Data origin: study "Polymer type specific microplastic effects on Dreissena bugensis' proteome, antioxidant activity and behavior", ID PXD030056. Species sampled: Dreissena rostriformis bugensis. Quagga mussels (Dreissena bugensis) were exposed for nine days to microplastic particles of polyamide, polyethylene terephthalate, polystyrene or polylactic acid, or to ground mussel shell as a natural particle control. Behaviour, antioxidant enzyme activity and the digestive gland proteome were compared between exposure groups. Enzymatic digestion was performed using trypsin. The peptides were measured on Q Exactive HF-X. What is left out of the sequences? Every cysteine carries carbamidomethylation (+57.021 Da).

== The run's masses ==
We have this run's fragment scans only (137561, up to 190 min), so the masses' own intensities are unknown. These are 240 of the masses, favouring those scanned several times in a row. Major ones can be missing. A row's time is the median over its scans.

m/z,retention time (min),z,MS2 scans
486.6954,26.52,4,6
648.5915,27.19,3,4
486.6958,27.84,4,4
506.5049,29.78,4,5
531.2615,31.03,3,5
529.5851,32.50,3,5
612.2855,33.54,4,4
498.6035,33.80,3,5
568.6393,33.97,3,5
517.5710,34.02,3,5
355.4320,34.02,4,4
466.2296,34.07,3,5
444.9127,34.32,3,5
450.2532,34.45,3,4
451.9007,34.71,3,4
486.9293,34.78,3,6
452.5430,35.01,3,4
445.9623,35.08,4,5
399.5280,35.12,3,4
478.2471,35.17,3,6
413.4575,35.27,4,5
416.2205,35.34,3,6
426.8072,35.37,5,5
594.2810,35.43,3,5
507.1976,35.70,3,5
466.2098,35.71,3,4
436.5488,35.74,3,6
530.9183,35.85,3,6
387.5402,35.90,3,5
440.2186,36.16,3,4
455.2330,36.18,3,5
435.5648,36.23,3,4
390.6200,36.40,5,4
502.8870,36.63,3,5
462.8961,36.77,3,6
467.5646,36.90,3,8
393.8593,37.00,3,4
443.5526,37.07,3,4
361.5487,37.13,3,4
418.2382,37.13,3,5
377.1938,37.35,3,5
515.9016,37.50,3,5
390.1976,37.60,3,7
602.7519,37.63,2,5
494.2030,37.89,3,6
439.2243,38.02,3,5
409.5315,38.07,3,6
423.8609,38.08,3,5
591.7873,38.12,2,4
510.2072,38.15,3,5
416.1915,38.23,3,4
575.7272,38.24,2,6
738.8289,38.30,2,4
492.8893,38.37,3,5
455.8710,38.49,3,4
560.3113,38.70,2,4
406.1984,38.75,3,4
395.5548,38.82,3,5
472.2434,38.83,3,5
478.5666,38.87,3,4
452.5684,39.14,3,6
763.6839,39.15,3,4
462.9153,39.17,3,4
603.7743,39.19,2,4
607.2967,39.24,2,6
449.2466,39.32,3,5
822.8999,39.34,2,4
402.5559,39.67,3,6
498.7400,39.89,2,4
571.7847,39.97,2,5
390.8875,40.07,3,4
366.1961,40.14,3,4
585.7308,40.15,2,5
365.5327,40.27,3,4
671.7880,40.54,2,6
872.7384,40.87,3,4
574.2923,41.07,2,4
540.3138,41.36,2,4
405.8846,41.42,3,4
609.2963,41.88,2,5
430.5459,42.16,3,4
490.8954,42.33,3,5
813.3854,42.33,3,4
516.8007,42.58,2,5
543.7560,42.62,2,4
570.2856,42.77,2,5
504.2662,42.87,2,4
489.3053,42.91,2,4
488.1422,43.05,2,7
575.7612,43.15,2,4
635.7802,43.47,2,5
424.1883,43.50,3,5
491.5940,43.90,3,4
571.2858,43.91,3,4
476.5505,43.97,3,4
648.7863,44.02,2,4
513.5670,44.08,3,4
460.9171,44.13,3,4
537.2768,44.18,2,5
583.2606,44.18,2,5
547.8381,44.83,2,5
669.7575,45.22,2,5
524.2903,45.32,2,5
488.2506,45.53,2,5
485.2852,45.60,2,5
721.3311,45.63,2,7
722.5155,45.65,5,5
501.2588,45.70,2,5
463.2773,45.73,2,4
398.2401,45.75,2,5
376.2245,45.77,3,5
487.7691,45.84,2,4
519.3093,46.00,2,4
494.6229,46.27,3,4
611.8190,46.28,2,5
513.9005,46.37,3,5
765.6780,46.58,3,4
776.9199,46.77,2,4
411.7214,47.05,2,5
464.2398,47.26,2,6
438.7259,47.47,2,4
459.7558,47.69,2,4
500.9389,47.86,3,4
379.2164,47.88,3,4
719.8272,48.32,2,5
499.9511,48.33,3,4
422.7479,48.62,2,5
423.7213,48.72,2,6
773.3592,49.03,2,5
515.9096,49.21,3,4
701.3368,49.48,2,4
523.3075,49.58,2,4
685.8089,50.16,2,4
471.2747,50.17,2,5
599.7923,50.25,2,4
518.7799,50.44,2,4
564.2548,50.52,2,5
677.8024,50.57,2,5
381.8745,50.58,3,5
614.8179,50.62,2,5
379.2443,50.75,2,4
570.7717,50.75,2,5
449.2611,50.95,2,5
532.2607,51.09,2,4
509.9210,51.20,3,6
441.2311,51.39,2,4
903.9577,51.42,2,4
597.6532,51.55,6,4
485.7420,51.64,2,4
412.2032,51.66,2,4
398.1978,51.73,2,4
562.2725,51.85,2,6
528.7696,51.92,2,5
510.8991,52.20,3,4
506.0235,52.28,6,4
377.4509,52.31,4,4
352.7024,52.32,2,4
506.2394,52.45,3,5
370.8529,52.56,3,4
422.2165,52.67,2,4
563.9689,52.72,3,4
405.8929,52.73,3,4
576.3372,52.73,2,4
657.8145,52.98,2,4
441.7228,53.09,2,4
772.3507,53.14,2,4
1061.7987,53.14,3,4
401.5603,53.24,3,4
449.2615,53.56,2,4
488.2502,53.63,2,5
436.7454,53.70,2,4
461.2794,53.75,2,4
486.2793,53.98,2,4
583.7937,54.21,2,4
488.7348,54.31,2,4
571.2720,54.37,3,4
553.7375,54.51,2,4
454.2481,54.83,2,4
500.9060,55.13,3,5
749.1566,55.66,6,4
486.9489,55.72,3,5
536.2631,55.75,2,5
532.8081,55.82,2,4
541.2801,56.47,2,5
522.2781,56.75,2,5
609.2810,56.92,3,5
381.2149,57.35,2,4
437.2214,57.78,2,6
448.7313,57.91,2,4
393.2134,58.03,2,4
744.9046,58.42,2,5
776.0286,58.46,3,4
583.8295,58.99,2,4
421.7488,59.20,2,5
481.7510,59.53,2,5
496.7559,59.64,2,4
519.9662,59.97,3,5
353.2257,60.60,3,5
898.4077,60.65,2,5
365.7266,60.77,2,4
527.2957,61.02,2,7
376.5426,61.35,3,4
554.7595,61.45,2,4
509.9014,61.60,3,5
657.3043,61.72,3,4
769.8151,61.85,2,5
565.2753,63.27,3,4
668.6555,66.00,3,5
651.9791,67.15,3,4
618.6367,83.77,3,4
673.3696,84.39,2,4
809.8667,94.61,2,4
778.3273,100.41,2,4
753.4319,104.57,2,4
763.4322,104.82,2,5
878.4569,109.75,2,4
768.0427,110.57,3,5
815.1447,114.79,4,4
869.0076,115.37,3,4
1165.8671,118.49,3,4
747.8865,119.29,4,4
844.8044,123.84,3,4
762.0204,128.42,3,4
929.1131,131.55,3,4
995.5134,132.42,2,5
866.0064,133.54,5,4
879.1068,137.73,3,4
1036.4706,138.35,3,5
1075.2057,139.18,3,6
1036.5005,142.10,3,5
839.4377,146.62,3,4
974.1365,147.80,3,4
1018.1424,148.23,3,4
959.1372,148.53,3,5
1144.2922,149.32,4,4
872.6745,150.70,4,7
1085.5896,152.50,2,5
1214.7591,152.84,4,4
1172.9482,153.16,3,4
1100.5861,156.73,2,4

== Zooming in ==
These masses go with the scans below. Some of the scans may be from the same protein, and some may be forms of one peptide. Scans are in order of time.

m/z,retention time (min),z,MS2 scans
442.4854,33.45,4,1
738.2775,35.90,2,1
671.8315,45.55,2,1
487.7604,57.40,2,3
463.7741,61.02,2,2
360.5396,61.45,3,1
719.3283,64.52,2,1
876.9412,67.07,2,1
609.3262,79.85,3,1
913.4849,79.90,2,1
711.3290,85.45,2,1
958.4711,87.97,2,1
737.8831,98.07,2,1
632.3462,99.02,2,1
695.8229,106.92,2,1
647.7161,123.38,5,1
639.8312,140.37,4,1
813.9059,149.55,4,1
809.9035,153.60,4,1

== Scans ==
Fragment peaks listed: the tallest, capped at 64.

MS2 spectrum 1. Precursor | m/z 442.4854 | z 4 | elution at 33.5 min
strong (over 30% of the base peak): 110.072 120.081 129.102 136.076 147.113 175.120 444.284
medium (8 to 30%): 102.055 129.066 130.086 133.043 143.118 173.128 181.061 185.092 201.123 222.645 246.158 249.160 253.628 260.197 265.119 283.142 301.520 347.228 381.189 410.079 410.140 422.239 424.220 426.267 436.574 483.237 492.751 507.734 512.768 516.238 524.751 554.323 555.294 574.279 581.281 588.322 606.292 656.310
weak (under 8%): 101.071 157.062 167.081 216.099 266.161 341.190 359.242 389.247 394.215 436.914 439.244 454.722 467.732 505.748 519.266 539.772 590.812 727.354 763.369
Peaks accounted for: 147.113 y(1), 260.197 y(2), 347.228 y(3), 444.284 y(4), 222.645 y(4)^2, 266.161 b(2), 381.189 b(3), 454.722 b(7)^2, 539.772 b(9)^2, 129.102 y(1)-18, 130.086 y(1)-17, 426.267 y(4)-18, 216.099 internal-GTG, 110.072 immonium H, 120.081 immonium F
Suggested sequence: HKDFHKDLGTGSPSLK
Certainty: high

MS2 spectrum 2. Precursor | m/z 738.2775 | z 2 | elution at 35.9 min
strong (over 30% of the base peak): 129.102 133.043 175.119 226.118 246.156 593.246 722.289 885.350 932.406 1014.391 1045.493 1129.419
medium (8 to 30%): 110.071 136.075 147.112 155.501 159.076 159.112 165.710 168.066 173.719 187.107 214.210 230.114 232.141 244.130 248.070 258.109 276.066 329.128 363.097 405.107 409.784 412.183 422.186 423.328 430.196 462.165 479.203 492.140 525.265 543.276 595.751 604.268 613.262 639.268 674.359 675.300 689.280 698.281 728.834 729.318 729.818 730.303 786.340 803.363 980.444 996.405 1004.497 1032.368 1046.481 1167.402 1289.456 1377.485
Peaks accounted for: 175.119 y(1), 422.186 y(3), 479.203 y(4), 593.246 y(5), 722.289 y(6), 885.350 y(7), 1014.391 y(8), 1129.419 y(9), 1289.456 y(10), 187.107 b(2), 462.165 b(4), 329.128 b(3)-18, 159.112 a(2), 363.097 internal-SCD, 405.107 internal-CDE, 492.140 internal-SCDE, 133.043 immonium C(cam), 136.075 immonium Y
Suggested sequence: VSCDEYENGSCR
Certainty: high

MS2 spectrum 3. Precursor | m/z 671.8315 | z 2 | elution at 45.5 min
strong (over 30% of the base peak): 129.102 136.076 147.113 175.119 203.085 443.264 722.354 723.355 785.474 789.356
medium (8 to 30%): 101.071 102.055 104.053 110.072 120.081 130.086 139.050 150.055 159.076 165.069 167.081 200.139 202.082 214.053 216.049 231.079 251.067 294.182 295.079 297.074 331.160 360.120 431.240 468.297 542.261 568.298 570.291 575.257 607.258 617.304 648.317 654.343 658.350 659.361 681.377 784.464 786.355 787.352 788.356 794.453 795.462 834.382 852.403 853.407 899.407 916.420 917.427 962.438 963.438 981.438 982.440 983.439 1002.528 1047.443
Peaks accounted for: 147.113 y(1), 294.182 y(2), 431.240 y(3), 568.298 y(4), 681.377 y(5), 794.453 y(6), 202.082 b(2), 129.102 y(1)-18, 130.086 y(1)-17, 102.055 immonium E, 104.053 immonium M, 110.072 immonium H, 120.081 immonium F
Suggested sequence: NSM(+15.99)EALIHHFK
Certainty: high

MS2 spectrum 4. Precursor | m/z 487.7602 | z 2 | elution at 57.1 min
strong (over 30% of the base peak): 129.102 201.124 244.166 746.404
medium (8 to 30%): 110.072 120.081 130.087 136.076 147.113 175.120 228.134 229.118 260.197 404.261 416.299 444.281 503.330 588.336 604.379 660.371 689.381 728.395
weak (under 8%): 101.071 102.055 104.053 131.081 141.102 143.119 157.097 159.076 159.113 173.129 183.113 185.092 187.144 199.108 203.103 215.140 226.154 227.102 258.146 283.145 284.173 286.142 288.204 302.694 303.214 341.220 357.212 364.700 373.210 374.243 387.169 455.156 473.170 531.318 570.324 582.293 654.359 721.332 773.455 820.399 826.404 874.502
Against scan 1, this peptide measures about 792.41 Da lighter. Shared peaks include that scan's y(1), y(2) and y(4).
Peaks accounted for: 147.113 y(1), 260.197 y(2), 444.281 y(4), 531.318 y(5), 588.336 y(6), 689.381 y(7), 746.404 y(8), 229.118 b(2), 286.142 b(3), 129.102 y(1)-18, 130.087 y(1)-17, 570.324 y(6)-18, 728.395 y(8)-18, 364.700 y(8)-18^2, 201.124 a(2), 258.146 a(3), 131.081 internal-GT-28, 157.097 internal-SP-28, 159.076 internal-GT, 185.092 internal-SP
Suggested sequence: DLGTGSPSLK
Certainty: high

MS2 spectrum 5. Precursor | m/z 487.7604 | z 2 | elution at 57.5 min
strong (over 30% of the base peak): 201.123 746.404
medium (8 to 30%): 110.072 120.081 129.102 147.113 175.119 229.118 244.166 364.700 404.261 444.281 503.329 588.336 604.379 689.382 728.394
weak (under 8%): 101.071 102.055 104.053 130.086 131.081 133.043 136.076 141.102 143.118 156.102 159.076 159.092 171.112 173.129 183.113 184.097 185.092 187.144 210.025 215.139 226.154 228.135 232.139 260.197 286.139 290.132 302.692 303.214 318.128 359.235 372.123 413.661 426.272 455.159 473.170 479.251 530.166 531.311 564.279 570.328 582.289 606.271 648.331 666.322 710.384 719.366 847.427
Same precursor as scan 4 and at about the same time. Shared peaks include scan 4's b(3), y(1), y(2), y(4), y(5), y(6), y(7) and y(8).
Peaks accounted for: 147.113 y(1), 260.197 y(2), 444.281 y(4), 531.311 y(5), 588.336 y(6), 689.382 y(7), 746.404 y(8), 229.118 b(2), 286.139 b(3), 129.102 y(1)-18, 130.086 y(1)-17, 426.272 y(4)-18, 570.328 y(6)-18, 728.394 y(8)-18, 364.700 y(8)-18^2, 201.123 a(2), 479.251 prec-17^2, 131.081 internal-GT-28, 143.118 internal-LG-28, 159.076 internal-GT, 171.112 internal-LG, 185.092 internal-SP
Suggested sequence: DLGTGSPSLK
Certainty: high

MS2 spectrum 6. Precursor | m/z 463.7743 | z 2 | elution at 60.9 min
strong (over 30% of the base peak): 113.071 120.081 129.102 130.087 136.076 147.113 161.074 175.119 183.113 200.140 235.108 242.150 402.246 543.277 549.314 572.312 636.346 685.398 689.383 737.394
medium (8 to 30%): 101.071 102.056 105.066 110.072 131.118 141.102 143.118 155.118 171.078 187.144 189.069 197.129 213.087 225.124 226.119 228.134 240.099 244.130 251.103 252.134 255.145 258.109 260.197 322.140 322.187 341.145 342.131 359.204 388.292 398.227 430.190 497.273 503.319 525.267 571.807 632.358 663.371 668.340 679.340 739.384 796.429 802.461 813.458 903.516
Peaks accounted for: 175.119 y(1), 359.204 y(3), 572.312 y(5), 685.398 y(6), 813.458 y(7), 242.150 b(2), 255.145 y(2)-17, 796.429 y(7)-17, 398.227 y(7)-18^2, 225.124 b(2)-17, 101.071 immonium Q
Suggested sequence: IQINVSPR
Certainty: fairly high
Further peaks fit a co-eluting peptide: NLQETLGEDKIK (3+, m/z 463.25): 147.113 y(1), 228.134 b(2), 260.197 y(2), 388.292 y(3), 503.319 y(4), 632.358 y(5), 689.383 y(6), 903.516 y(8)

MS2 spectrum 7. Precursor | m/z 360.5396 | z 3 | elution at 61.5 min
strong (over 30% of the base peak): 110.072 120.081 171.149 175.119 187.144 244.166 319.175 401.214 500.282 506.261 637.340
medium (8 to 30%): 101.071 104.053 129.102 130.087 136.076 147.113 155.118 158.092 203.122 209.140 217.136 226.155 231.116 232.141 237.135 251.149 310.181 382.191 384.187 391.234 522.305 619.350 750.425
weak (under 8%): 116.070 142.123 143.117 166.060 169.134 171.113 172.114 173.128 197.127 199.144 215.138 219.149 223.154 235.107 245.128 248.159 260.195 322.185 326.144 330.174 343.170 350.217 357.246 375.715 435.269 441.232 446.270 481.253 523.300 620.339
Peaks accounted for: 175.119 y(1), 401.214 y(3), 500.282 y(4), 637.340 y(5), 319.175 y(5)^2, 750.425 y(6), 375.715 y(6)^2, 441.232 y(7)^2, 199.144 b(2), 158.092 y(1)-17, 384.187 y(3)-17, 171.149 a(2), 350.217 internal-LHV, 382.191 internal-MLH, 104.053 immonium M, 110.072 immonium H
Suggested sequence: VVMLHVPER
Certainty: high

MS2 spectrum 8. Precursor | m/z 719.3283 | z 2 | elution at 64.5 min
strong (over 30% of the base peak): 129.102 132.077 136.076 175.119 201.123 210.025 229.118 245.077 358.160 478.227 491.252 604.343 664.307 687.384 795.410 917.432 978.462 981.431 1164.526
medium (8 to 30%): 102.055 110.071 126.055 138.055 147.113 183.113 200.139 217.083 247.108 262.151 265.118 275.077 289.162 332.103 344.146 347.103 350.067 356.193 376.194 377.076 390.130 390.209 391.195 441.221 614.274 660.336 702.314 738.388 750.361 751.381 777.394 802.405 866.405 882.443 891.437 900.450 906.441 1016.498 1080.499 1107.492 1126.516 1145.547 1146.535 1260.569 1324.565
Peaks accounted for: 175.119 y(1), 289.162 y(2), 390.209 y(3), 491.252 y(4), 604.343 y(5), 751.381 y(6), 376.194 y(6)^2, 866.405 y(7), 981.431 y(8), 1080.499 y(9), 1324.565 y(11), 229.118 b(2), 358.160 b(3), 802.405 y(7)-64, 917.432 y(8)-64, 1016.498 y(9)-64, 1145.547 y(10)-64, 1260.569 y(11)-64, 201.123 a(2), 344.146 internal-DEV, 102.055 immonium E
Suggested sequence: IDEVDDM(+15.99)LTTNR
Certainty: high

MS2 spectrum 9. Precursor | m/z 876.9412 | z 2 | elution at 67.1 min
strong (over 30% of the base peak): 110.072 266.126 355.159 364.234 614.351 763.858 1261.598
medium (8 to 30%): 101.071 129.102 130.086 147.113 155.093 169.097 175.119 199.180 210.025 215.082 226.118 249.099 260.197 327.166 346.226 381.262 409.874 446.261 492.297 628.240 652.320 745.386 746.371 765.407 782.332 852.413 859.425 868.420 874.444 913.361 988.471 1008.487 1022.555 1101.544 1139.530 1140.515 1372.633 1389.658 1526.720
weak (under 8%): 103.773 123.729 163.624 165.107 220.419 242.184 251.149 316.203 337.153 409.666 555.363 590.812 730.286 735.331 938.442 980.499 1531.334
Peaks accounted for: none made
Suggested sequence: unknown

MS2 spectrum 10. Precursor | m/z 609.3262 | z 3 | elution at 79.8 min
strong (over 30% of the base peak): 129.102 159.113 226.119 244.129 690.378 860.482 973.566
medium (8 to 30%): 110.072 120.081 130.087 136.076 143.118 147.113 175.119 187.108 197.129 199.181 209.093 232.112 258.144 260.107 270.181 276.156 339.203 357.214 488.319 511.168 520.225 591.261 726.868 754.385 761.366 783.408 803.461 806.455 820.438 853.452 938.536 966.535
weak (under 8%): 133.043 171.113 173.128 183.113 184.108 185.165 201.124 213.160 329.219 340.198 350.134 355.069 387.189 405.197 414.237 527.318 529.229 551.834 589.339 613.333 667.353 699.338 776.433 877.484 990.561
Peaks accounted for: 147.113 y(1), 276.156 y(2), 405.197 y(3), 520.225 y(4), 591.261 y(5), 761.366 y(7), 820.438 y(16)^2, 187.108 b(2), 258.144 b(3), 754.385 b(8), 853.452 b(9), 966.535 b(10), 129.102 y(1)-18, 130.087 y(1)-17, 387.189 y(3)-18, 159.113 a(2), 938.536 a(10), 270.181 internal-VAV
Suggested sequence: SVAGRPGEVIVAVADEEK
Certainty: high

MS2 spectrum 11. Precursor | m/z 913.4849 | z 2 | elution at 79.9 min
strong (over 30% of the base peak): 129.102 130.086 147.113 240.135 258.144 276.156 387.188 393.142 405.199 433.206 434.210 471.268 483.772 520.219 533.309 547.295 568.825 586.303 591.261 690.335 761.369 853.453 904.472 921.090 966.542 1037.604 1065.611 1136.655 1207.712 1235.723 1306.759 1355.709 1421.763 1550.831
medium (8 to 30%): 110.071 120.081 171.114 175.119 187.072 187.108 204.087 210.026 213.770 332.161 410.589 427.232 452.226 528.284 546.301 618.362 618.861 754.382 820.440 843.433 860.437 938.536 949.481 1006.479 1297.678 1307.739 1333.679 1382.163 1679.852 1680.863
The same neutral mass as scan 10, at another charge and at about the same time. The peaks in common include that scan's b(10), y(1), y(2), y(3), y(4), y(5), y(7) and y(16)^2.
Peaks accounted for: 147.113 y(1), 276.156 y(2), 405.199 y(3), 520.219 y(4), 591.261 y(5), 690.335 y(6), 761.369 y(7), 860.437 y(8), 1355.709 y(13), 820.440 y(16)^2, 187.108 b(2), 258.144 b(3), 471.268 b(5), 754.382 b(8), 853.453 b(9), 427.232 b(9)^2, 966.542 b(10), 483.772 b(10)^2, 1065.611 b(11), 533.309 b(11)^2, 1136.655 b(12), 568.825 b(12)^2, 1235.723 b(13), 618.362 b(13)^2, 1306.759 b(14), 1421.763 b(15), 1550.831 b(16), 1679.852 b(17), 129.102 y(1)-18, 130.086 y(1)-17, 387.188 y(3)-18, 528.284 y(10)-17^2, 240.135 b(3)-18, 1207.712 a(13), 904.472 prec-18^2, 171.114 internal-VA, 187.072 internal-GE, 618.861 b(13)^2+i, 1680.863 b(17)+i
Suggested sequence: SVAGRPGEVIVAVADEEK
Certainty: high

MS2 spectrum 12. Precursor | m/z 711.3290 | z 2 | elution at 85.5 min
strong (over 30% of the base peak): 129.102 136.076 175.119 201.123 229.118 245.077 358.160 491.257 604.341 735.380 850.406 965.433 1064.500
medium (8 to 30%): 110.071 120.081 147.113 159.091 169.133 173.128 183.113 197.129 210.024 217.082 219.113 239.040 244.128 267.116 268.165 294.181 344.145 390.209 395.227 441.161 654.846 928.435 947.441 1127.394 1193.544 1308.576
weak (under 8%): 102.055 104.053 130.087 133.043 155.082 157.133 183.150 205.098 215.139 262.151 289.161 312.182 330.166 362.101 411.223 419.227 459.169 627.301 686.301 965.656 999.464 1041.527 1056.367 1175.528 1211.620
Compared with scan 8, this peptide measures about 16.00 Da lighter. Shared peaks include that scan's b(2), b(3), y(1), y(2), y(3), y(4) and y(5). Shifted by that mass: scan 8's y(6) to 735.380, y(7) to 850.406, y(8) to 965.433, y(9) to 1064.500, y(11) to 1308.576.
Peaks accounted for: 175.119 y(1), 289.161 y(2), 390.209 y(3), 491.257 y(4), 604.341 y(5), 735.380 y(6), 850.406 y(7), 965.433 y(8), 1064.500 y(9), 1193.544 y(10), 1308.576 y(11), 229.118 b(2), 358.160 b(3), 1175.528 y(10)-18, 201.123 a(2), 330.166 a(3), 197.129 internal-LT-18, 215.139 internal-LT, 217.082 internal-DE-28, 245.077 internal-DE, 344.145 internal-DEV, 362.101 internal-DDM, 459.169 internal-DEVD, 102.055 immonium E, 104.053 immonium M
Suggested sequence: IDEVDDMLTTNR
Certainty: high

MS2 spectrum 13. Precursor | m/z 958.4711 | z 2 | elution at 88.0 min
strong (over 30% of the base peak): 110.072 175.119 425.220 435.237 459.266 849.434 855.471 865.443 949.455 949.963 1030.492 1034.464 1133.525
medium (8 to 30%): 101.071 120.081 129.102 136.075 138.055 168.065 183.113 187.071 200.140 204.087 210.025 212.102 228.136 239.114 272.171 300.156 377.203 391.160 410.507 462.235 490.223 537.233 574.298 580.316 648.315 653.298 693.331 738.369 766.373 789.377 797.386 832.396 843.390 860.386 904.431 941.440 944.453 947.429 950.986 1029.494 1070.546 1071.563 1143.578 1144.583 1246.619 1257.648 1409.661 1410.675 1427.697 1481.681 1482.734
Peaks accounted for: 175.119 y(1), 435.237 y(3), 849.434 y(7), 187.071 b(2), 391.160 b(4), 490.223 b(5), 653.298 b(6), 766.373 b(7), 865.443 b(8), 1481.681 b(14), 832.396 y(7)-17, 947.429 y(8)-17, 1034.464 y(9)-17, 1133.525 y(10)-17, 1246.619 y(11)-17, 1409.661 y(12)-17, 462.235 a(5), 949.455 prec-18^2, 949.963 prec-17^2, 120.081 immonium F, 136.075 immonium Y, 1410.675 y(12)-17+i
Suggested sequence: GEFGVYLVSDGSNRPYR
Certainty: high

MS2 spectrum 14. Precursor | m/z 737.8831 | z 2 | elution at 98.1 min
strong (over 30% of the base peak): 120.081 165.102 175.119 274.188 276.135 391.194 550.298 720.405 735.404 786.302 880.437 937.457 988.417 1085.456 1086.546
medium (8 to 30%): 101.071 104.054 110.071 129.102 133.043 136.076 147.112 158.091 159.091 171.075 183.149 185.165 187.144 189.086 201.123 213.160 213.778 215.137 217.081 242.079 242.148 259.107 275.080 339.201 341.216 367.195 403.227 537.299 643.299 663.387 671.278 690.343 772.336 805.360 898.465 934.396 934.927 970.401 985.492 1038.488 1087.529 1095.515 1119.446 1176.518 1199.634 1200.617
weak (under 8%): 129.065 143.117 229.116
Peaks accounted for: 147.112 y(1), 367.195 y(3), 537.299 y(5), 735.404 y(7), 898.465 y(8), 985.492 y(9), 1086.546 y(10), 1199.634 y(11), 276.135 b(2), 129.102 y(1)-18, 259.107 b(2)-17, 391.194 internal-GIGY, 101.071 immonium Q, 120.081 immonium F, 136.076 immonium Y
Suggested sequence: FQITSYPTGIGYK
Certainty: high

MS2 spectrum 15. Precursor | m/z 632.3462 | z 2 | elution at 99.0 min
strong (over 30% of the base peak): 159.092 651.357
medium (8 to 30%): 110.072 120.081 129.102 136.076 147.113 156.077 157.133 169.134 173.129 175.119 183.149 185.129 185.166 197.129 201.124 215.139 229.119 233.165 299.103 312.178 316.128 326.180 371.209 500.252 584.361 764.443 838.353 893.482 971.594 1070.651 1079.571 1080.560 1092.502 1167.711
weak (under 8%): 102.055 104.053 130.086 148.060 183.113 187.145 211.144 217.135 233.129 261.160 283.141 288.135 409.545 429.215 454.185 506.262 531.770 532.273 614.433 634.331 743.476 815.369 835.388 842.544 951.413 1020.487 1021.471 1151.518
Peaks accounted for: 175.119 y(1), 312.178 y(2), 651.357 y(5), 326.180 y(5)^2, 764.443 y(6), 893.482 y(7), 1079.571 y(8), 185.129 b(2), 371.209 b(3), 500.252 b(4), 634.331 y(5)-17, 531.770 y(8)-17^2, 157.133 a(2), 183.149 internal-IP-28, 211.144 internal-IP, 288.135 internal-WE-28, 316.128 internal-WE, 429.215 internal-LWE, 102.055 immonium E, 110.072 immonium H, 159.092 immonium W, 532.273 y(8)-17^2+i
Suggested sequence: ALWEIPLEHR
Certainty: high

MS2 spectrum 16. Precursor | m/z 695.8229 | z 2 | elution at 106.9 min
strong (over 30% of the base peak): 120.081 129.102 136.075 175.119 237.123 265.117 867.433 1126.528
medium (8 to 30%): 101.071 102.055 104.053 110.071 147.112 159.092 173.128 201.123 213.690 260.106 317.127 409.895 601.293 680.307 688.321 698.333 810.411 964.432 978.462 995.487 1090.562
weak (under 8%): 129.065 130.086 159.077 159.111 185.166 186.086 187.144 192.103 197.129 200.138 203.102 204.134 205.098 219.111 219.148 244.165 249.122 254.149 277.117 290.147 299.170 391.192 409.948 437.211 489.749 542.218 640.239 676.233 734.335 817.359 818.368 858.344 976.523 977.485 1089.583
Peaks accounted for: 175.119 y(1), 290.147 y(2), 437.211 y(3), 810.411 y(6), 867.433 y(7), 995.487 y(8), 1126.528 y(9), 265.117 b(2), 680.307 y(5)-17, 977.485 y(8)-18, 978.462 y(8)-17, 237.123 a(2), 186.086 internal-QG, 260.106 internal-MQ, 299.170 internal-QGL, 317.127 internal-MQG, 101.071 immonium Q, 104.053 immonium M, 120.081 immonium F, 136.075 immonium Y
Suggested sequence: TYMQGLPYFDR
Certainty: high

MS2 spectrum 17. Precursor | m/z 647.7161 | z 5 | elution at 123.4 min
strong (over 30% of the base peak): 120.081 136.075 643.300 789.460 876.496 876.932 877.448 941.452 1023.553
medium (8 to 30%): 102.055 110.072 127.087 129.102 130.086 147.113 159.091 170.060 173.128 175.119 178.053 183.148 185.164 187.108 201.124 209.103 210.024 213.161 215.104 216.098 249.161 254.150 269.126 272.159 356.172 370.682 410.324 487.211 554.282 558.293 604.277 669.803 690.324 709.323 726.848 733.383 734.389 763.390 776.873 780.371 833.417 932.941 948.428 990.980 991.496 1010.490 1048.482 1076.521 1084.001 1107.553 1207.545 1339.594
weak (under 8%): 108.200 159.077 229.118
Peaks accounted for: 175.119 y(1), 948.428 y(7), 1076.521 y(8), 1207.545 y(9), 604.277 y(9)^2, 669.803 y(10)^2, 776.873 y(12)^2, 833.417 y(13)^2, 876.932 y(14)^2, 941.452 y(15)^2, 990.980 y(16)^2, 1048.482 y(17)^2, 1084.001 y(18)^2, 209.103 b(2), 356.172 b(3), 487.211 b(4), 643.300 b(6), 370.682 b(7)^2, 932.941 y(15)-17^2, 159.077 internal-GT, 173.128 internal-SI-28, 187.108 internal-DV-28, 201.124 internal-SI, 215.104 internal-DV, 216.098 internal-GGT, 229.118 internal-VE, 254.150 internal-VGP, 102.055 immonium E, 110.072 immonium H, 120.081 immonium F
Suggested sequence: HAFMVGPLGGTADVESITLMMKEEEQ(+0.98)KER
Certainty: fairly high

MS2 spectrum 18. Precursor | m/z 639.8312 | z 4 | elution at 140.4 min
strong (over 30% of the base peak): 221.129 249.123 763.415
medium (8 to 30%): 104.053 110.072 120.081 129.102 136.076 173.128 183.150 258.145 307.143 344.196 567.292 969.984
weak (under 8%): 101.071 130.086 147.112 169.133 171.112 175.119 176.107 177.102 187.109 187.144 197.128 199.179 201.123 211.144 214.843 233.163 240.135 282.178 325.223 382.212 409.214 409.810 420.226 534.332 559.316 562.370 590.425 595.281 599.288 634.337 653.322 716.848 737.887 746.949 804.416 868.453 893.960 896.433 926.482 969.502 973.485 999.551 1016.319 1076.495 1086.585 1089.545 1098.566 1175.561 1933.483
Peaks accounted for: 147.112 y(1), 307.143 y(2), 420.226 y(3), 567.292 y(4), 763.415 y(6), 382.212 y(6)^2, 999.551 y(8), 1086.585 y(9), 868.453 y(14)^2, 969.502 y(16)^2, 249.123 b(2), 129.102 y(1)-18, 130.086 y(1)-17, 1089.545 y(19)-17^2, 344.196 b(3)-18, 221.129 a(2), 169.133 internal-VP-28, 171.112 internal-LG, 173.128 internal-SI-28, 197.128 internal-VP, 201.123 internal-SI, 240.135 internal-LGS-18, 258.145 internal-LGS, 110.072 immonium H, 120.081 immonium F, 136.076 immonium Y
Suggested sequence: TFLGSISDYVLHHSHVPVFICK
Certainty: fairly high

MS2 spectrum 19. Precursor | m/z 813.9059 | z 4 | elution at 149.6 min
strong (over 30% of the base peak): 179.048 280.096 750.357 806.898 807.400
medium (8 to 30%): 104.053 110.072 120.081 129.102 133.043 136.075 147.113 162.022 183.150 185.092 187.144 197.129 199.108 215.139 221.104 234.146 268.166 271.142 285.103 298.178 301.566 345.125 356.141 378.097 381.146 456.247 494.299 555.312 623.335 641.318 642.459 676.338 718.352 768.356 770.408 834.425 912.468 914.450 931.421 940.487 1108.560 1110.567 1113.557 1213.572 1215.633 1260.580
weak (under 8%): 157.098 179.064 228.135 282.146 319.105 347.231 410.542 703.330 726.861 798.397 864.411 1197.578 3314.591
Peaks accounted for: 147.113 y(1), 234.146 y(2), 347.231 y(3), 494.299 y(4), 623.335 y(5), 1260.580 y(10), 1197.578 y(22)^2, 285.103 b(2), 356.141 b(3), 703.330 b(6), 750.357 b(14)^2, 806.898 b(15)^2, 940.487 b(18)^2, 129.102 y(1)-18, 221.104 b(2)-64, 798.397 b(15)-17^2, 268.166 internal-PLG, 104.053 immonium M, 110.072 immonium H, 120.081 immonium F, 136.075 immonium Y, 807.400 b(15)^2+i
Suggested sequence: M(+15.99)HAAYIRPGGVSQDLPLGLMDDIYEFISK
Certainty: fairly high

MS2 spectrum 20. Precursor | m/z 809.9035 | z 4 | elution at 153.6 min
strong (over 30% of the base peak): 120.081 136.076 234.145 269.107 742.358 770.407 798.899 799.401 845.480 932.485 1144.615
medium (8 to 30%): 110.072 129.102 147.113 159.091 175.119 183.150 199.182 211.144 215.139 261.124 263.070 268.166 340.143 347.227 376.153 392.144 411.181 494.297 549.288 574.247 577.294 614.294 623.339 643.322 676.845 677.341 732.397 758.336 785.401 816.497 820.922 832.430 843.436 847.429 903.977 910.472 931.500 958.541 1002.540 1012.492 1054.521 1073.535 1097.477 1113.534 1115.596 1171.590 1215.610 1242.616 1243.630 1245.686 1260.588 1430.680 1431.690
Against scan 19, the neutral mass is about 16.01 Da lighter. The peaks in common include scan 19's y(1), y(2), y(3), y(4), y(5) and y(10). Moved by the same mass, divided by the ion's charge: that scan's b(14)^2 to 742.358, b(15)^2 to 798.899, b(18)^2 to 932.485.
Peaks accounted for: 147.113 y(1), 234.145 y(2), 347.227 y(3), 494.297 y(4), 623.339 y(5), 1260.588 y(10), 1430.680 y(12), 820.922 y(14)^2, 269.107 b(2), 340.143 b(3), 411.181 b(4), 574.247 b(5), 843.436 b(7), 1054.521 b(10), 577.294 b(11)^2, 742.358 b(14)^2, 798.899 b(15)^2, 847.429 b(16)^2, 903.977 b(17)^2, 932.485 b(18)^2, 129.102 y(1)-18, 183.150 internal-LP-28, 211.144 internal-LP, 268.166 internal-PLG, 110.072 immonium H, 120.081 immonium F, 136.076 immonium Y, 799.401 b(15)^2+i, 1431.690 y(12)+i
Suggested sequence: MHAAYIRPGGVSQDLPLGLMDDIYEFISK
Certainty: fairly high

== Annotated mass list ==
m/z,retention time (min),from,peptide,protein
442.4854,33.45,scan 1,HKDFHKDLGTGSPSLK,UspA domain-containing protein (A0A9D4MN04)
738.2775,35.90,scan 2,VSCDEYENGSCR,Fe2OG dioxygenase domain-containing protein (A0A9D4C526)
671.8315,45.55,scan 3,NSM(+15.99)EALIHHFK,Complex I-49kD (A0A9D4C1B5)
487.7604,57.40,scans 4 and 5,DLGTGSPSLK,UspA domain-containing protein (A0A9D4MN04)
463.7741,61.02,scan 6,IQINVSPR,Fe2OG dioxygenase domain-containing protein (A0A9D4C526)
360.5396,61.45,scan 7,VVMLHVPER,UspA domain-containing protein (A0A9D4MN04)
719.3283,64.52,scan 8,IDEVDDM(+15.99)LTTNR,Complex I-49kD (A0A9D4C1B5)
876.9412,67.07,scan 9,not assigned,-
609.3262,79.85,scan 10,SVAGRPGEVIVAVADEEK,a variant or close relative of UspA domain-containing protein (A0A9D4MN04)
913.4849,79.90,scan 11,SVAGRPGEVIVAVADEEK,a variant or close relative of UspA domain-containing protein (A0A9D4MN04)
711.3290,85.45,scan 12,IDEVDDMLTTNR,Complex I-49kD (A0A9D4C1B5)
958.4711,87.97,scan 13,GEFGVYLVSDGSNRPYR,Complex I-49kD (A0A9D4C1B5)
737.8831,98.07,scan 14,FQITSYPTGIGYK,Fe2OG dioxygenase domain-containing protein (A0A9D4C526)
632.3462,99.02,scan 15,ALWEIPLEHR,Complex I-49kD (A0A9D4C1B5)
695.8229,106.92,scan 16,TYMQGLPYFDR,Complex I-49kD (A0A9D4C1B5)
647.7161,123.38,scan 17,HAFMVGPLGGTADVESITLMMKEEEQ(+0.98)KER,UspA domain-containing protein (A0A9D4MN04)
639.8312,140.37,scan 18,TFLGSISDYVLHHSHVPVFICK,UspA domain-containing protein (A0A9D4MN04)
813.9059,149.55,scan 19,M(+15.99)HAAYIRPGGVSQDLPLGLMDDIYEFISK,Complex I-49kD (A0A9D4C1B5)
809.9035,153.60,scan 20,MHAAYIRPGGVSQDLPLGLMDDIYEFISK,Complex I-49kD (A0A9D4C1B5)

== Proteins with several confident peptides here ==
- Scans 1, 4, 5, 7, 10, 11, 17 and 18: 6 peptides of UspA domain-containing protein (DPMN_004546, A0A9D4MN04, Dreissena polymorpha) or of its close relatives.
- Scans 2, 6 and 14: 3 peptides of Fe2OG dioxygenase domain-containing protein (DPMN_059974, A0A9D4C526, Dreissena polymorpha). These scans cover residues 415-422, 482-494 and 606-617 of its 638 residues.
- Scans 3, 8, 12, 13, 15, 16, 19 and 20: 6 peptides of Complex I-49kD (DPMN_058193, A0A9D4C1B5, Dreissena polymorpha). These scans cover residues 63-72, 132-142, 226-254, 259-270, 377-387 and 409-425 of its 467 residues.